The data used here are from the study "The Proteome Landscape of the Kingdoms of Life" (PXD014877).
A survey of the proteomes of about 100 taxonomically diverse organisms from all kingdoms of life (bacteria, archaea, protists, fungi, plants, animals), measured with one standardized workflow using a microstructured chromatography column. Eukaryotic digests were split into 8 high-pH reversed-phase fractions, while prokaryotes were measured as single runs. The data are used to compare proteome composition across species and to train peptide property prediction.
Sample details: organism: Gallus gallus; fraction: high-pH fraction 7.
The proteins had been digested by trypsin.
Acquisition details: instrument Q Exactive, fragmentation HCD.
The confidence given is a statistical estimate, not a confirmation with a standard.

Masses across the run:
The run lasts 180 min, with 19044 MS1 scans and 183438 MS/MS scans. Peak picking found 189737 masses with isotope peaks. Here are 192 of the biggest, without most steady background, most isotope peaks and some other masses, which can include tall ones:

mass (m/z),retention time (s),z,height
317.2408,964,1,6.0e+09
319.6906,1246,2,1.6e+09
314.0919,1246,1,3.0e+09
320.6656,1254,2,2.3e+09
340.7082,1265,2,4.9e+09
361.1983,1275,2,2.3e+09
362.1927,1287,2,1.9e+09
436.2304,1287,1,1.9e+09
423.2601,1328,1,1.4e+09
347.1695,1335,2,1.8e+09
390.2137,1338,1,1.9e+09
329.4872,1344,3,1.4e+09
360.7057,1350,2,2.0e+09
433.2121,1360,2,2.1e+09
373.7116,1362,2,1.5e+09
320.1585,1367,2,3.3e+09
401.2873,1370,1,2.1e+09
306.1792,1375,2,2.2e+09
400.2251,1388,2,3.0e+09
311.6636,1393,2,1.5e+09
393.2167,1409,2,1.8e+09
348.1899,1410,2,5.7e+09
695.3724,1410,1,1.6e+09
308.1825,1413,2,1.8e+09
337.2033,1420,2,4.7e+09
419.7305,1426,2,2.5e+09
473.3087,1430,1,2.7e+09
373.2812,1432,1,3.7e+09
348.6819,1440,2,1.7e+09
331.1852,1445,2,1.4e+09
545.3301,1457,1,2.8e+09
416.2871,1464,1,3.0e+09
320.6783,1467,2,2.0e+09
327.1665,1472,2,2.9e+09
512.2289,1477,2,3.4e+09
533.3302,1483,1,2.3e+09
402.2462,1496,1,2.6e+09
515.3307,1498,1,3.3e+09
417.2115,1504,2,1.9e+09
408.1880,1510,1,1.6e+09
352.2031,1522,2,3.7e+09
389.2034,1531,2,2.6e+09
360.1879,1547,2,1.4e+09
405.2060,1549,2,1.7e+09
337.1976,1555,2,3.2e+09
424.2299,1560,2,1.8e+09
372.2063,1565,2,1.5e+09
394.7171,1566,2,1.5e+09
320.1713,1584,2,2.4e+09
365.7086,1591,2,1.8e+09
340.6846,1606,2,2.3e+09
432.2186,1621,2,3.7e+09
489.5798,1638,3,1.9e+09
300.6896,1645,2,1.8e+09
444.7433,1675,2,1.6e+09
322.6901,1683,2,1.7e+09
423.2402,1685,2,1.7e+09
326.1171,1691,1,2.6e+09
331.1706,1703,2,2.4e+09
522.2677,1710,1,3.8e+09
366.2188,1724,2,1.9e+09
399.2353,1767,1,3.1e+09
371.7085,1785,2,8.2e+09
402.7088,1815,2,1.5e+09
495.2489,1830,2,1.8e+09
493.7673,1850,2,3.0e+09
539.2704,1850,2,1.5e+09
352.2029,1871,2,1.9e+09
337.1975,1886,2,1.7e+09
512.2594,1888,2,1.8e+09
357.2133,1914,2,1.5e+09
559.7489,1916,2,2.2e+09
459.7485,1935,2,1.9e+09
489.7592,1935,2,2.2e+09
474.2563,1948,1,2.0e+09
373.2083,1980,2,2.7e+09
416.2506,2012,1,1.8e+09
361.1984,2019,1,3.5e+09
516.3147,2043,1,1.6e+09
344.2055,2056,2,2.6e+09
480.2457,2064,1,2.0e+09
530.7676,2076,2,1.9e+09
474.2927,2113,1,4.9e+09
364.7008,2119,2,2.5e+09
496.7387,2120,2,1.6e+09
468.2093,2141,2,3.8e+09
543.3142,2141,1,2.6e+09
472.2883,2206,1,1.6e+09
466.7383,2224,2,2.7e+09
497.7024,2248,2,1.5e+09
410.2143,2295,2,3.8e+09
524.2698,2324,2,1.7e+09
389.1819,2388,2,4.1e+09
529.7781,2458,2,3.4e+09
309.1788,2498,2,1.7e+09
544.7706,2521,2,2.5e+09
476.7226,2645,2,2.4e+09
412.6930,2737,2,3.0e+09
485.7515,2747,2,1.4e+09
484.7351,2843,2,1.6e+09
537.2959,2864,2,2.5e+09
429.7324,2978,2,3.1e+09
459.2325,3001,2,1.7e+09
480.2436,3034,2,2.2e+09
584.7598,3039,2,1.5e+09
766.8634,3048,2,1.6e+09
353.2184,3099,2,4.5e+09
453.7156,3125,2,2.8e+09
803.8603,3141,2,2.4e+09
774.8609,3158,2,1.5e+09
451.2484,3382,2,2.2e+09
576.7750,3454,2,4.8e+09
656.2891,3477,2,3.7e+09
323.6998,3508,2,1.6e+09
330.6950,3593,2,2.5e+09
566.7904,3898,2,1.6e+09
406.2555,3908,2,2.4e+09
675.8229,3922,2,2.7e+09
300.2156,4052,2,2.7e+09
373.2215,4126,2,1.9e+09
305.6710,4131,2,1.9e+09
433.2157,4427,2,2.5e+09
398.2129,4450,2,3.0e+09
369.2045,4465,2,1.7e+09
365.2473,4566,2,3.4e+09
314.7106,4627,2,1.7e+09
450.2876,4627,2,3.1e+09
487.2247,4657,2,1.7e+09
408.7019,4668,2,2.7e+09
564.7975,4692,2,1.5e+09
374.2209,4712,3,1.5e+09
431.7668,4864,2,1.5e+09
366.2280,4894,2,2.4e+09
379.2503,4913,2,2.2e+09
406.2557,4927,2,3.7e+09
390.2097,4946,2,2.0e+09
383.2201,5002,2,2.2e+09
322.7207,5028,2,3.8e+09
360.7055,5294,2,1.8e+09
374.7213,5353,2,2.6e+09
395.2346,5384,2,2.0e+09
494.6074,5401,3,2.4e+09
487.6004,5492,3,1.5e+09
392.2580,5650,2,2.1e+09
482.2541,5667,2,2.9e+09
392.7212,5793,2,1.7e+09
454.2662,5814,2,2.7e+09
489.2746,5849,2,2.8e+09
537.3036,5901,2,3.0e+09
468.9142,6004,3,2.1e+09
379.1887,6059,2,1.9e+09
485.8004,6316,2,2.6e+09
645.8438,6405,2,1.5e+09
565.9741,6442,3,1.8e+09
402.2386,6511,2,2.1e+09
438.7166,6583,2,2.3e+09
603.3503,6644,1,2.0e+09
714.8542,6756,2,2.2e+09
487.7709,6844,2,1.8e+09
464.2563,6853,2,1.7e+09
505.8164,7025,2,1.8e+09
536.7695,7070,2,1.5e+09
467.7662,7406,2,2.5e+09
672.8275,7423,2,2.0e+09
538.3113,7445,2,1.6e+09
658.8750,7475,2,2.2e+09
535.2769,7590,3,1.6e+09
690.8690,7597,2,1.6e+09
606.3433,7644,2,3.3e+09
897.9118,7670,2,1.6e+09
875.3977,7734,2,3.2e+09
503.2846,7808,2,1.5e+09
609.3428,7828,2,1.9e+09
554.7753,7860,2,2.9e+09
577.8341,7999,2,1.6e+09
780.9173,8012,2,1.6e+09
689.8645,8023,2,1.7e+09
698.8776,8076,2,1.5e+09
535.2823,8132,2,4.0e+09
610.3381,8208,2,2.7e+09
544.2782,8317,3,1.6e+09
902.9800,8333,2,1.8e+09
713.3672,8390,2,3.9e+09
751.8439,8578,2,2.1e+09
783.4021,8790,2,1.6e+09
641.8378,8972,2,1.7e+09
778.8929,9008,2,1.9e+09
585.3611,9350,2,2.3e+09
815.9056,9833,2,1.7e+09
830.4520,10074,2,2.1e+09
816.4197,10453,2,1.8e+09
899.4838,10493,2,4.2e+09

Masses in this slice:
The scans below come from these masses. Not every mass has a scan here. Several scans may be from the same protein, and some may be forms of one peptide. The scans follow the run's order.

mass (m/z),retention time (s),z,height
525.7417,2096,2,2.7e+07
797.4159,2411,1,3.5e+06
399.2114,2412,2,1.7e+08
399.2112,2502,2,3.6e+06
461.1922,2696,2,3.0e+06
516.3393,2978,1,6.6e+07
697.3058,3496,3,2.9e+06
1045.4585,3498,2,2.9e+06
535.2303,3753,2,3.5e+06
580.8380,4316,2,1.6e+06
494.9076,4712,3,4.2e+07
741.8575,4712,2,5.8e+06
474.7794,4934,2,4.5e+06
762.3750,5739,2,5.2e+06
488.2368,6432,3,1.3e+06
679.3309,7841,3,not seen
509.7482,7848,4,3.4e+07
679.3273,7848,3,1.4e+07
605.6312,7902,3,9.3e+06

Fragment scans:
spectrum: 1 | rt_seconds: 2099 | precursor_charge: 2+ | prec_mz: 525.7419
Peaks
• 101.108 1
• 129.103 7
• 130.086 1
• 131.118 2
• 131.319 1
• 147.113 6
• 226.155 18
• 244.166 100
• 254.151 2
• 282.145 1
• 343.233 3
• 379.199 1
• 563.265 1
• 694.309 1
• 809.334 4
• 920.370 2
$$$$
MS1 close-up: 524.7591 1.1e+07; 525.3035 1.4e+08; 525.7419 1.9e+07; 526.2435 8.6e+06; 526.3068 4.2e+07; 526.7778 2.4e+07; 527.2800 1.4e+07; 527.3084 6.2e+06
Matches:
* LQDMSAEEK: 90%
Protein: Obg-like ATPase 1 (OLA1, Q5ZM25)
Peak labels: imm. K at 101.108, y1-H2O at 129.103, y1-NH3 at 130.086, y1 at 147.113, y5 at 563.265, y6 at 694.309, y7 at 809.334, y8-NH3 at 920.370

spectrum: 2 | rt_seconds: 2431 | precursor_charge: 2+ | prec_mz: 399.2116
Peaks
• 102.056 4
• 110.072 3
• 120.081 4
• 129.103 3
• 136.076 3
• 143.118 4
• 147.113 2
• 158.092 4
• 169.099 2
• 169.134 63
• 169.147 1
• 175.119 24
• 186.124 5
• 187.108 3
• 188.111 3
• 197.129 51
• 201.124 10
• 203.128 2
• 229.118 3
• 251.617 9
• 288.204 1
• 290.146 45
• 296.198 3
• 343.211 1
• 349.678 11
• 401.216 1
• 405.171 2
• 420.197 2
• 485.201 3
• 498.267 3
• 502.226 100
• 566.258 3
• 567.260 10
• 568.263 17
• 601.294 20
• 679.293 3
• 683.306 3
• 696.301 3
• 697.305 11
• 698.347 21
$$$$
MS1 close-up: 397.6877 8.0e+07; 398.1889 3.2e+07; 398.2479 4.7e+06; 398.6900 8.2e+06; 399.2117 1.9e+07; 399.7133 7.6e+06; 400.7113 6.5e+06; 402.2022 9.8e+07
Matches:
* VPVPDDR: 99%
Protein: Obg-like ATPase 1 (OLA1, Q5ZM25)
Peak labels: y1-NH3 at 158.092, a2 at 169.134, y1 at 175.119, b2 at 197.129, y4^2 at 251.617, y2 at 290.146, b3 at 296.198, y6^2 at 349.678, y3 at 405.171, y4-NH3 at 485.201, y4 at 502.226, y5 at 601.294, y6 at 698.347

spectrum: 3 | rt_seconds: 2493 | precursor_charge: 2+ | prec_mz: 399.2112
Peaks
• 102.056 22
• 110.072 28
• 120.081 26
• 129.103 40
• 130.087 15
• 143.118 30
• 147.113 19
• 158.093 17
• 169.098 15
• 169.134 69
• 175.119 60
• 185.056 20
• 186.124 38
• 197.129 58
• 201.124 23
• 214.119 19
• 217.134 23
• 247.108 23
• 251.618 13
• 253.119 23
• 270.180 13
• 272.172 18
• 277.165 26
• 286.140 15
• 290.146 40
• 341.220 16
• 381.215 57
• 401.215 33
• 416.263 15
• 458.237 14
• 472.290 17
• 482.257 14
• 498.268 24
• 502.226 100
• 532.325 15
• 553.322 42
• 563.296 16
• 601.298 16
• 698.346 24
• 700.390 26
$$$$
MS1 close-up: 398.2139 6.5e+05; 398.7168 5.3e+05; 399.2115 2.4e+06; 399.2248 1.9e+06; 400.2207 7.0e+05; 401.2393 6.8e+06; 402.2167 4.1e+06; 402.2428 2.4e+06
The same precursor as scan 2. Shared peaks include scan 2's b2, y1, y2, y4, y4^2, y5 and y6.
Matches:
* VPVPDDR: 95%
Protein: Obg-like ATPase 1 (OLA1, Q5ZM25)
Peak labels: y1-NH3 at 158.093, a2 at 169.134, y1 at 175.119, b2 at 197.129, y4^2 at 251.618, y2 at 290.146, y4 at 502.226, y5 at 601.298, y6 at 698.346

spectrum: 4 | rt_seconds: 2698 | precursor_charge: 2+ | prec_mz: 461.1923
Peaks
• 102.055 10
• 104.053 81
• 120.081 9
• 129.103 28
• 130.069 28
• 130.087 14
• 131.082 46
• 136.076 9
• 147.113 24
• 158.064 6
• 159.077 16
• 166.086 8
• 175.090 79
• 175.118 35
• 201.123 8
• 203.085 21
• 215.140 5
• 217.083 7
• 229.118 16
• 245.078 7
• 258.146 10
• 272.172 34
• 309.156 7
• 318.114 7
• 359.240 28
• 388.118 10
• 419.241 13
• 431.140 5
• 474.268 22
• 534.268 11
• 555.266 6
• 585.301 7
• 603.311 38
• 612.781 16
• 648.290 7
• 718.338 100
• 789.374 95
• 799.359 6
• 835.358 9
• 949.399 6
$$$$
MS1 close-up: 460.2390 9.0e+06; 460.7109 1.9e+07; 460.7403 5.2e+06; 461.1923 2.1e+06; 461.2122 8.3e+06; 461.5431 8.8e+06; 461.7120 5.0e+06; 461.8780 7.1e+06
Matches:
* EE[-18.0106]M[+15.9949]DFPR: 25%
* E[-18.0106]EM[+15.9949]DFPR: 25%
* EEM[+15.9949]D[-18.0106]FPR: 5%
* anything else: 45%
The site of the modification is ambiguous.
Protein: Eukaryotic translation initiation factor 3 subunit D (EIF3D, F1NCE1) (or a close relative), if the peptide is right
Peak labels for the first candidate: a1 at 102.055, imm. M at 104.053, imm. F at 120.081, y1 at 175.118, y2 at 272.172, b3 at 388.118, y3 at 419.241, y4 at 534.268

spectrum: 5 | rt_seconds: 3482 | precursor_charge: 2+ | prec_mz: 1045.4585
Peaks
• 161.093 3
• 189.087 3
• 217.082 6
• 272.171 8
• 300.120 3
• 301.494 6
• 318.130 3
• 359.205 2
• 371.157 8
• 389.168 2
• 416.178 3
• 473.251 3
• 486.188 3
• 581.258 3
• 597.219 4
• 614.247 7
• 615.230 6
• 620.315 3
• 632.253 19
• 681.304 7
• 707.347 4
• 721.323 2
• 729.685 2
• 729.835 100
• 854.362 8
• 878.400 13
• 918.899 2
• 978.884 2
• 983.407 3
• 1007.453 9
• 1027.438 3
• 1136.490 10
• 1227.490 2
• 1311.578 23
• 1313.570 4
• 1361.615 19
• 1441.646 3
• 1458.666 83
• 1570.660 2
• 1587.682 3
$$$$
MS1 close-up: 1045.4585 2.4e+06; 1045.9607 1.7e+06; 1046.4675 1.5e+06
Matches:
* SETANEPPQEEGNSFNSPR: 99%
Protein: Eukaryotic translation initiation factor 3 subunit D (EIF3D, F1NCE1)
Peak labels: a2 at 189.087, b2 at 217.082, y2 at 272.171, b3-H2O at 300.120, b3 at 318.130, y3 at 359.205, b4-H2O at 371.157, b4 at 389.168, int(ETAN) at 416.178, y4 at 473.251, b5-NH3 at 486.188, int(PPQEE) at 581.258, b6-H2O at 614.247, b6-NH3 at 615.230, y5 at 620.315, b6 at 632.253, y12^2 at 681.304, y6 at 707.347, y13-NH3^2 at 721.323, y13^2 at 729.835, y9 at 1007.453, y10 at 1136.490, y12 at 1361.615, y13-NH3 at 1441.646, y13 at 1458.666, y14-NH3 at 1570.660

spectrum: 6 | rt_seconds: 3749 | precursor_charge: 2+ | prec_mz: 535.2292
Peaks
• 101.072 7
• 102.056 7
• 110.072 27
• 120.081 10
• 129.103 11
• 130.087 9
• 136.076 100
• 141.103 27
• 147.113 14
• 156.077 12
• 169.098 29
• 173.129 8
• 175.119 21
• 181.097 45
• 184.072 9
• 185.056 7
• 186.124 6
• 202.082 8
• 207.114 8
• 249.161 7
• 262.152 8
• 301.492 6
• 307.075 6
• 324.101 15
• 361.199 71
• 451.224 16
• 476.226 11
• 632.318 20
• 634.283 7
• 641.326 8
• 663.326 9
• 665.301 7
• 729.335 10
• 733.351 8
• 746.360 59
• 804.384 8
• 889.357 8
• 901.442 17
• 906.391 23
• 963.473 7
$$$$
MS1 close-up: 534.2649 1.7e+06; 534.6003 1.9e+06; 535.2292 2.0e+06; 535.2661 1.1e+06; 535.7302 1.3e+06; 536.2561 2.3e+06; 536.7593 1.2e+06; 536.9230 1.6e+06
Matches:
* YC[+57.0215]NGVDWR: 98%
Protein: Eukaryotic translation initiation factor 3 subunit D (EIF3D, F1NCE1)
Peak labels: imm. Y at 136.076, y1 at 175.119, b2 at 324.101, y2 at 361.199, y3 at 476.226, y5 at 632.318, y6-NH3 at 729.335, y6 at 746.360, y7-NH3 at 889.357, y7 at 906.391

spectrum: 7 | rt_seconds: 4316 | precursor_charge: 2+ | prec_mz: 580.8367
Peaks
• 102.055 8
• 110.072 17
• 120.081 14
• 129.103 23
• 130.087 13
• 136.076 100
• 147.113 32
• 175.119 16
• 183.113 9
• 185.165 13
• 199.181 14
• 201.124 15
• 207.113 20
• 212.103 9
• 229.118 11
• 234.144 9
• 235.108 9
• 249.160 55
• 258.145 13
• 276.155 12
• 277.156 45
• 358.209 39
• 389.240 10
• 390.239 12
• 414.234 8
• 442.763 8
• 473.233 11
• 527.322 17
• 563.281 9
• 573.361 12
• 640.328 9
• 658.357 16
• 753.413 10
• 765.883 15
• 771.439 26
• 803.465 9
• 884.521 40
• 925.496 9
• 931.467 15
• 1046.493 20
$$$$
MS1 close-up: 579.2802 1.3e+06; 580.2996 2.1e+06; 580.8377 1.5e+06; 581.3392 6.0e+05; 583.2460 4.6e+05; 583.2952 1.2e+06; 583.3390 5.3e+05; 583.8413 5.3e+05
Matches:
* YLILK[+57.0215]DPNK: 75%
* anything else: 25%
Protein: Eukaryotic translation initiation factor 3 subunit D (EIF3D, F1NCE1), if the peptide is right
Peak labels: y1-H2O at 129.103, y1-NH3 at 130.087, imm. Y at 136.076, y1 at 147.113, int(PN) at 212.103, a2 at 249.160, b2 at 277.156, y3 at 358.209, b3 at 390.239, int(LK[+57.0215]D) at 414.234, y7^2 at 442.763, y4 at 473.233, int(ILK[+57.0215]D) at 527.322, y5 at 658.357, y6 at 771.439, b6 at 803.465, y7 at 884.521

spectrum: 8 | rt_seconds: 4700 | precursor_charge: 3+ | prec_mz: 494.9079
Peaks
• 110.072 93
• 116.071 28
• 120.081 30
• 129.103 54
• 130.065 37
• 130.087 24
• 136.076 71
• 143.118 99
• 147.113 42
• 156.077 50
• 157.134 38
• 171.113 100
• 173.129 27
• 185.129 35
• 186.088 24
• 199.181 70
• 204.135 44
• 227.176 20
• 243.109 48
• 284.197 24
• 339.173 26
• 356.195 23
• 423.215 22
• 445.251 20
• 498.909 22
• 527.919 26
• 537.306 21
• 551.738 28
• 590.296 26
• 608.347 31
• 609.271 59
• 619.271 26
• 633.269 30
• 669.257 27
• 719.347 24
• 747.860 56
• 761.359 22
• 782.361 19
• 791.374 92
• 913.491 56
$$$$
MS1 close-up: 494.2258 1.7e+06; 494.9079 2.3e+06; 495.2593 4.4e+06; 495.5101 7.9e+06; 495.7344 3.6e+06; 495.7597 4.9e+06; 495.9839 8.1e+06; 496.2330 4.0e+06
Matches:
* GAHTGQGLGNSFLSH: 90%
Protein: Obg-like ATPase 1 (OLA1, Q5ZM25)
Peak labels: imm. H at 110.072, imm. F at 120.081, y1 at 156.077, y2 at 243.109, y3 at 356.195, y5 at 590.296, b7 at 609.271, y7 at 761.359

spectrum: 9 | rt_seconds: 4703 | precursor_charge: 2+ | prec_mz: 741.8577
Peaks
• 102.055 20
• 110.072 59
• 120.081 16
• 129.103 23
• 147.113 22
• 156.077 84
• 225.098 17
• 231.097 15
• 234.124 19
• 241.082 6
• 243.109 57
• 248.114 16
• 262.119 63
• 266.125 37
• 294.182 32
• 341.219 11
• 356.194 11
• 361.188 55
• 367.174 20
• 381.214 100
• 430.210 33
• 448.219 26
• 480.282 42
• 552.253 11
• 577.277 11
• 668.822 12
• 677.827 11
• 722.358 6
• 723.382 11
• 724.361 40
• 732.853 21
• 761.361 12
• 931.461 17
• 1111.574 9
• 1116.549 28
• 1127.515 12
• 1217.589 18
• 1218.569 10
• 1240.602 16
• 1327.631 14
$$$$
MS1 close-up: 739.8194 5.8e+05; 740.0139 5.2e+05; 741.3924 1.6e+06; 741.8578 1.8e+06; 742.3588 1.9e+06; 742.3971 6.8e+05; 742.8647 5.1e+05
The same neutral mass as scan 8, at another charge and at about the same time. The peaks in common include scan 8's y1, y2, y3 and y7.
Matches:
* GAHTGQGLGNSFLSH: 99%
Protein: Obg-like ATPase 1 (OLA1, Q5ZM25)
Peak labels: imm. H at 110.072, imm. F at 120.081, y1 at 156.077, y2-H2O at 225.098, y2 at 243.109, b3-H2O at 248.114, b3 at 266.125, y3 at 356.194, b4 at 367.174, b6 at 552.253, y13-H2O^2 at 668.822, y13^2 at 677.827, b8 at 722.358, prec-H2O^2 at 732.853, y7 at 761.361, y9 at 931.461, y11 at 1116.549, b12 at 1127.515, y12 at 1217.589, b13 at 1240.602, b14 at 1327.631

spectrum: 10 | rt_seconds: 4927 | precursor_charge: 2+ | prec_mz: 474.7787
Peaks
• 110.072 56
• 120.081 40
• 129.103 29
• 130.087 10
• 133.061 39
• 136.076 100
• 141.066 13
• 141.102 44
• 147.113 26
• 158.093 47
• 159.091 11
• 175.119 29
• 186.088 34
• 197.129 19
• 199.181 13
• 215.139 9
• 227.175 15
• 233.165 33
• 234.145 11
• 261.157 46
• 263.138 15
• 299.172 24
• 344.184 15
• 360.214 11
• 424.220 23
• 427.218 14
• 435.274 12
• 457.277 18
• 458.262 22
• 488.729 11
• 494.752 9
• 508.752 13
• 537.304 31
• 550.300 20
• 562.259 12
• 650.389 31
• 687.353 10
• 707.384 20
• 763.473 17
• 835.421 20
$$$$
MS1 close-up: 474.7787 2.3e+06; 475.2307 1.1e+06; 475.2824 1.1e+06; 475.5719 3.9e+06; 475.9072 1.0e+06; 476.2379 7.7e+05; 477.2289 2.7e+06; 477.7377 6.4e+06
Matches:
* NALILYNK: 99%
Protein: DNA helicase B (HELB, A0A8V0YG75)
Peak labels: y1-H2O at 129.103, y1-NH3 at 130.087, imm. Y at 136.076, y1 at 147.113, a2 at 158.093, b2 at 186.088, int(LI-CO) at 199.181, int(LI) at 227.175, y2 at 261.157, b3 at 299.172, y3 at 424.220, y4 at 537.304, y5 at 650.389, y6 at 763.473

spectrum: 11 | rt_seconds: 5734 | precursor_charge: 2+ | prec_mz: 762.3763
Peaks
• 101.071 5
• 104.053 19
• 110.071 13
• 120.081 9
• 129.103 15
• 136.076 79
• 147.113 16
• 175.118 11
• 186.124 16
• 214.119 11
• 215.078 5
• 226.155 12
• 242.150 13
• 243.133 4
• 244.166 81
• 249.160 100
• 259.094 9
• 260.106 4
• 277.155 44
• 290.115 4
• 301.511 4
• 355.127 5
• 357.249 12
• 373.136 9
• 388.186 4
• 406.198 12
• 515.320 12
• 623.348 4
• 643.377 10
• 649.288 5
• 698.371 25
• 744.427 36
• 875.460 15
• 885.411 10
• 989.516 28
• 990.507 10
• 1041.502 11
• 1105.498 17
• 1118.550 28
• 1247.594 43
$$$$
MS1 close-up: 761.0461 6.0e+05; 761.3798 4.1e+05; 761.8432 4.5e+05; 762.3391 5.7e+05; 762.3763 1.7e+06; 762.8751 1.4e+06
Matches:
* YLEENMTQSALPK: 99%
Protein: Obg-like ATPase 1 (OLA1, Q5ZM25)
Peak labels: imm. Q at 101.071, imm. M at 104.053, y1-H2O at 129.103, imm. Y at 136.076, y1 at 147.113, y2-H2O at 226.155, int(LE) at 243.133, y2 at 244.166, a2 at 249.160, int(EE) at 259.094, b2 at 277.155, int(EEN-H2O) at 355.127, y3 at 357.249, int(EEN) at 373.136, b3-H2O at 388.186, b3 at 406.198, y5 at 515.320, y6 at 643.377, b5 at 649.288, y7 at 744.427, y8 at 875.460, y9 at 989.516, y10 at 1118.550, y11 at 1247.594

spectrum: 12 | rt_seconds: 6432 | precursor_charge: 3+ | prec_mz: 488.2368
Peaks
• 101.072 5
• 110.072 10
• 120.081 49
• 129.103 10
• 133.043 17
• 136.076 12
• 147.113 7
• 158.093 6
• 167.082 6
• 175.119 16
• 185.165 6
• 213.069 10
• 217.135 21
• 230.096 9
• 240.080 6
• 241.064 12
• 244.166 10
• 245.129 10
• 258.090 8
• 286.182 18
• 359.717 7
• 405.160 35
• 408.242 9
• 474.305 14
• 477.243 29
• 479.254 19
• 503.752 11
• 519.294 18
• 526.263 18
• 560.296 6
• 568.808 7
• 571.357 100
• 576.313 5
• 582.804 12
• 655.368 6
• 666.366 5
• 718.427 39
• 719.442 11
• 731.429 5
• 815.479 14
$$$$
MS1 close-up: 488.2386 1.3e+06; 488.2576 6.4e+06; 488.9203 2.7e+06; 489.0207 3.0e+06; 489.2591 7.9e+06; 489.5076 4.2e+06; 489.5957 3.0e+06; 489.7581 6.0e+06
Matches:
* INAC[+57.0215]DGIFHLM[+15.9949]R: 20%
* MDYHNDISINLK: 10%
* anything else: 70%
The fragments do not clearly separate these candidates.
Protein: Obg-like ATPase 1 (OLA1, Q5ZM25), if the peptide is right
Peak labels for the first candidate: imm. H at 110.072, imm. F at 120.081, imm. C(cam) at 133.043, y1-NH3 at 158.093, y1 at 175.119, y5-CH4SO at 655.368

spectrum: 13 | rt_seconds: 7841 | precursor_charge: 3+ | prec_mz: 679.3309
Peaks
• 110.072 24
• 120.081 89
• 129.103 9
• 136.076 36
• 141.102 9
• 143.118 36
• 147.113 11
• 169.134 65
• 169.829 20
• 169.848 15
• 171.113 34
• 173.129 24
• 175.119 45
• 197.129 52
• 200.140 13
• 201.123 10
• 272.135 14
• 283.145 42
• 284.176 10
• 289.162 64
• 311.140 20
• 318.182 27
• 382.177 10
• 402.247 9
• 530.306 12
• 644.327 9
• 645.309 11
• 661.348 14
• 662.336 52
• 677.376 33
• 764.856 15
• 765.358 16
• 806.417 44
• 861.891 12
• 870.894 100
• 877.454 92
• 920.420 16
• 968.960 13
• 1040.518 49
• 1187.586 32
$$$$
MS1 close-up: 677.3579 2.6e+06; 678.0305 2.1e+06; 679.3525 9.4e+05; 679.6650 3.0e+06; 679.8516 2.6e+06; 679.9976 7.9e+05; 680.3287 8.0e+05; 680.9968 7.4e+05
Compared with scan 2, the neutral mass is about 1238.56 Da heavier. The peaks in common include that scan's b2. Shifted by that mass, divided by the ion's charge: scan 2's y4^2 to 870.894 (y13^2 here), y6^2 to 968.960 (y15^2 here).
Matches:
* VPVPDDRFDFLC[+57.0215]QYHK: 80%
* anything else: 20%
Protein: Obg-like ATPase 1 (OLA1, Q5ZM25), if the peptide is right
Peak labels: imm. H at 110.072, imm. F at 120.081, y1-H2O at 129.103, imm. Y at 136.076, y1 at 147.113, a2 at 169.134, b2 at 197.129, y2 at 284.176, y11^2 at 764.856, y11^2 M+1 at 765.358, y13-H2O^2 at 861.891, y13^2 at 870.894, y14^2 at 920.420, y15^2 at 968.960

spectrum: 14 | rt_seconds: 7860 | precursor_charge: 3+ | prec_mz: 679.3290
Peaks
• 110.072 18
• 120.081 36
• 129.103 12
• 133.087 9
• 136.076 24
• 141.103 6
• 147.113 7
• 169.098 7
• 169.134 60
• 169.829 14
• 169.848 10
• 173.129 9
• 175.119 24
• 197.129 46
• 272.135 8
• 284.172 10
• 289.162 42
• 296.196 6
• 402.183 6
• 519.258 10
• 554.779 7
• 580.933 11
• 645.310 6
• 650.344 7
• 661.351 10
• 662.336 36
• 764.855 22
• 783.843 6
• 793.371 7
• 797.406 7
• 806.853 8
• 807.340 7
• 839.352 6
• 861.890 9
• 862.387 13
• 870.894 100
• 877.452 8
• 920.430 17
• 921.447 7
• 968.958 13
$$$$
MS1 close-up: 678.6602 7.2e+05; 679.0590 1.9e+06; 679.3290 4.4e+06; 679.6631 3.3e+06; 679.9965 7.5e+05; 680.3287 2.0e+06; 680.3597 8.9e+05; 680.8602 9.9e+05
Against scan 2, the neutral mass is about 1238.56 Da heavier. The peaks in common include that scan's b2 and b3. Shifted by that mass, divided by the ion's charge: scan 2's y4^2 to 870.894 (y13^2 here), y6^2 to 968.958 (y15^2 here).
Matches:
* VPVPDDRFDFLC[+57.0215]QYHK: 90%
Protein: Obg-like ATPase 1 (OLA1, Q5ZM25)
Peak labels: imm. H at 110.072, imm. F at 120.081, y1-H2O at 129.103, imm. Y at 136.076, y1 at 147.113, a2 at 169.134, b2 at 197.129, int(DR) at 272.135, y2 at 284.172, b3 at 296.196, int(LC[+57.0215]Q) at 402.183, y13^3 at 580.933, y11^2 at 764.855, y13-H2O^2 at 861.890, y13-NH3^2 at 862.387, y13^2 at 870.894, y14^2 at 920.430, y15^2 at 968.958

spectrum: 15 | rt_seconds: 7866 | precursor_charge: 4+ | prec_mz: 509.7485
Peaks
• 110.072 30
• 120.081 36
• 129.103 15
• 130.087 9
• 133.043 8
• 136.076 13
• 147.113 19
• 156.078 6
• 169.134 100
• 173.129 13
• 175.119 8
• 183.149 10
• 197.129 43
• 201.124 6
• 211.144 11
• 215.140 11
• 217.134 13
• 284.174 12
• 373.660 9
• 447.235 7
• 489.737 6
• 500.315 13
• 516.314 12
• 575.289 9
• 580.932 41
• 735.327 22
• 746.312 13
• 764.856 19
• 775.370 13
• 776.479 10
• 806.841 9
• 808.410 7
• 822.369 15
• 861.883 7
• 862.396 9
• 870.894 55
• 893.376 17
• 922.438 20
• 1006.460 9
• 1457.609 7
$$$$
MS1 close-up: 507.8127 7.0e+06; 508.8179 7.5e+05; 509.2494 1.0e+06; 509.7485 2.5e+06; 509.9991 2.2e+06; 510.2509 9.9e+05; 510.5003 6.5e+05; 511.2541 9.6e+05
The same neutral mass as scan 14, at another charge and at about the same time. The peaks in common include that scan's b2, y1, y2, y11^2, y13^2 and y13^3.
Matches:
* VPVPDDRFDFLC[+57.0215]QYHK: 99%
Protein: Obg-like ATPase 1 (OLA1, Q5ZM25)
Peak labels: imm. H at 110.072, imm. F at 120.081, y1-H2O at 129.103, y1-NH3 at 130.087, imm. C(cam) at 133.043, imm. Y at 136.076, y1 at 147.113, a2 at 169.134, b2 at 197.129, y2 at 284.174, y3 at 447.235, y4 at 575.289, y13^3 at 580.932, y5 at 735.327, int(PDDRFD) at 746.312, y11^2 at 764.856, y12^2 at 822.369, y13-H2O^2 at 861.883, y13^2 at 870.894

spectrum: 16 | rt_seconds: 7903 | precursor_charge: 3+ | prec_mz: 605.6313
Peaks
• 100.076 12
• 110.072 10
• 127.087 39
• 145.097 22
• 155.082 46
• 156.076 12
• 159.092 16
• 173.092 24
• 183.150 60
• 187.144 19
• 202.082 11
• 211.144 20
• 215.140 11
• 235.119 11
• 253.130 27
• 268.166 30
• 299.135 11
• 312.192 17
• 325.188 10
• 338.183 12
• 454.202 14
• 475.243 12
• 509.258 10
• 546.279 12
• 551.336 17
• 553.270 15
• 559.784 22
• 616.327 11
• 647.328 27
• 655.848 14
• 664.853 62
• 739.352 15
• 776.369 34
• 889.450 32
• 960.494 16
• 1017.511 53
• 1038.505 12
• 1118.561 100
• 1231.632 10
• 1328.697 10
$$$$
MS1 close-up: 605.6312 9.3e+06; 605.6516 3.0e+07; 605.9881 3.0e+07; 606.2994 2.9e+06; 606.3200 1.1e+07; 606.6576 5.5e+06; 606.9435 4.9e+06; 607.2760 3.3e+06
Matches:
* GPLGDSHLGEIWVNSPH: 99%
Protein: Disco interacting B (DIP2B, A0A3Q2U035)
Peak labels: imm. H at 110.072, a2 at 127.087, b2 at 155.082, y1 at 156.076, imm. W at 159.092, y2-H2O at 235.119, y2 at 253.130, b3 at 268.166, int(NSP) at 299.135, b4 at 325.188, int(SHL) at 338.183, y4 at 454.202, y5 at 553.270, y6 at 739.352, y9 at 1038.505

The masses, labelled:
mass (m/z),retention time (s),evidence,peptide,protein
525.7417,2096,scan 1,LQDMSAEEK,OLA1
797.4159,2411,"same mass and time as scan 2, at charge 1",VPVPDDR,OLA1
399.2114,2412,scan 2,VPVPDDR,OLA1
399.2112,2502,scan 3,VPVPDDR,OLA1
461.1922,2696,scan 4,EE[-18.0106]M[+15.9949]DFPR (only a guess),"EIF3D (or a close relative), if the peptide is right"
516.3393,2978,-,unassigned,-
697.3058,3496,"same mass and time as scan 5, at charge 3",SETANEPPQEEGNSFNSPR,EIF3D
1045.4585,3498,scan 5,SETANEPPQEEGNSFNSPR,EIF3D
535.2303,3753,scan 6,YC[+57.0215]NGVDWR,EIF3D
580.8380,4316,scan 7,YLILK[+57.0215]DPNK (uncertain),"EIF3D, if the peptide is right"
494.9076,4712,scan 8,GAHTGQGLGNSFLSH,OLA1
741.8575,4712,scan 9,GAHTGQGLGNSFLSH,OLA1
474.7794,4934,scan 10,NALILYNK,HELB
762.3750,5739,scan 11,YLEENMTQSALPK,OLA1
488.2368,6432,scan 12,INAC[+57.0215]DGIFHLM[+15.9949]R (only a guess),"OLA1, if the peptide is right"
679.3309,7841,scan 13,VPVPDDRFDFLC[+57.0215]QYHK (uncertain),"OLA1, if the peptide is right"
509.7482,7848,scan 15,VPVPDDRFDFLC[+57.0215]QYHK,OLA1
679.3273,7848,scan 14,VPVPDDRFDFLC[+57.0215]QYHK,OLA1
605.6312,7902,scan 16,GPLGDSHLGEIWVNSPH,DIP2B

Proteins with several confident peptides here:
- Scans 1, 2, 3, 8, 9, 11, 14 and 15: 5 peptides of Obg-like ATPase 1 (OLA1, Q5ZM25). These scans cover residues 64-79, 99-113, 271-279 and 282-294 of its 396 residues. Scans 12 and 13 may belong here too.
- Scans 5 and 6: 2 peptides of Eukaryotic translation initiation factor 3 subunit D (EIF3D, F1NCE1). These scans cover residues 293-311 and 404-411 of its 548 residues. Scans 4 and 7 may belong here too.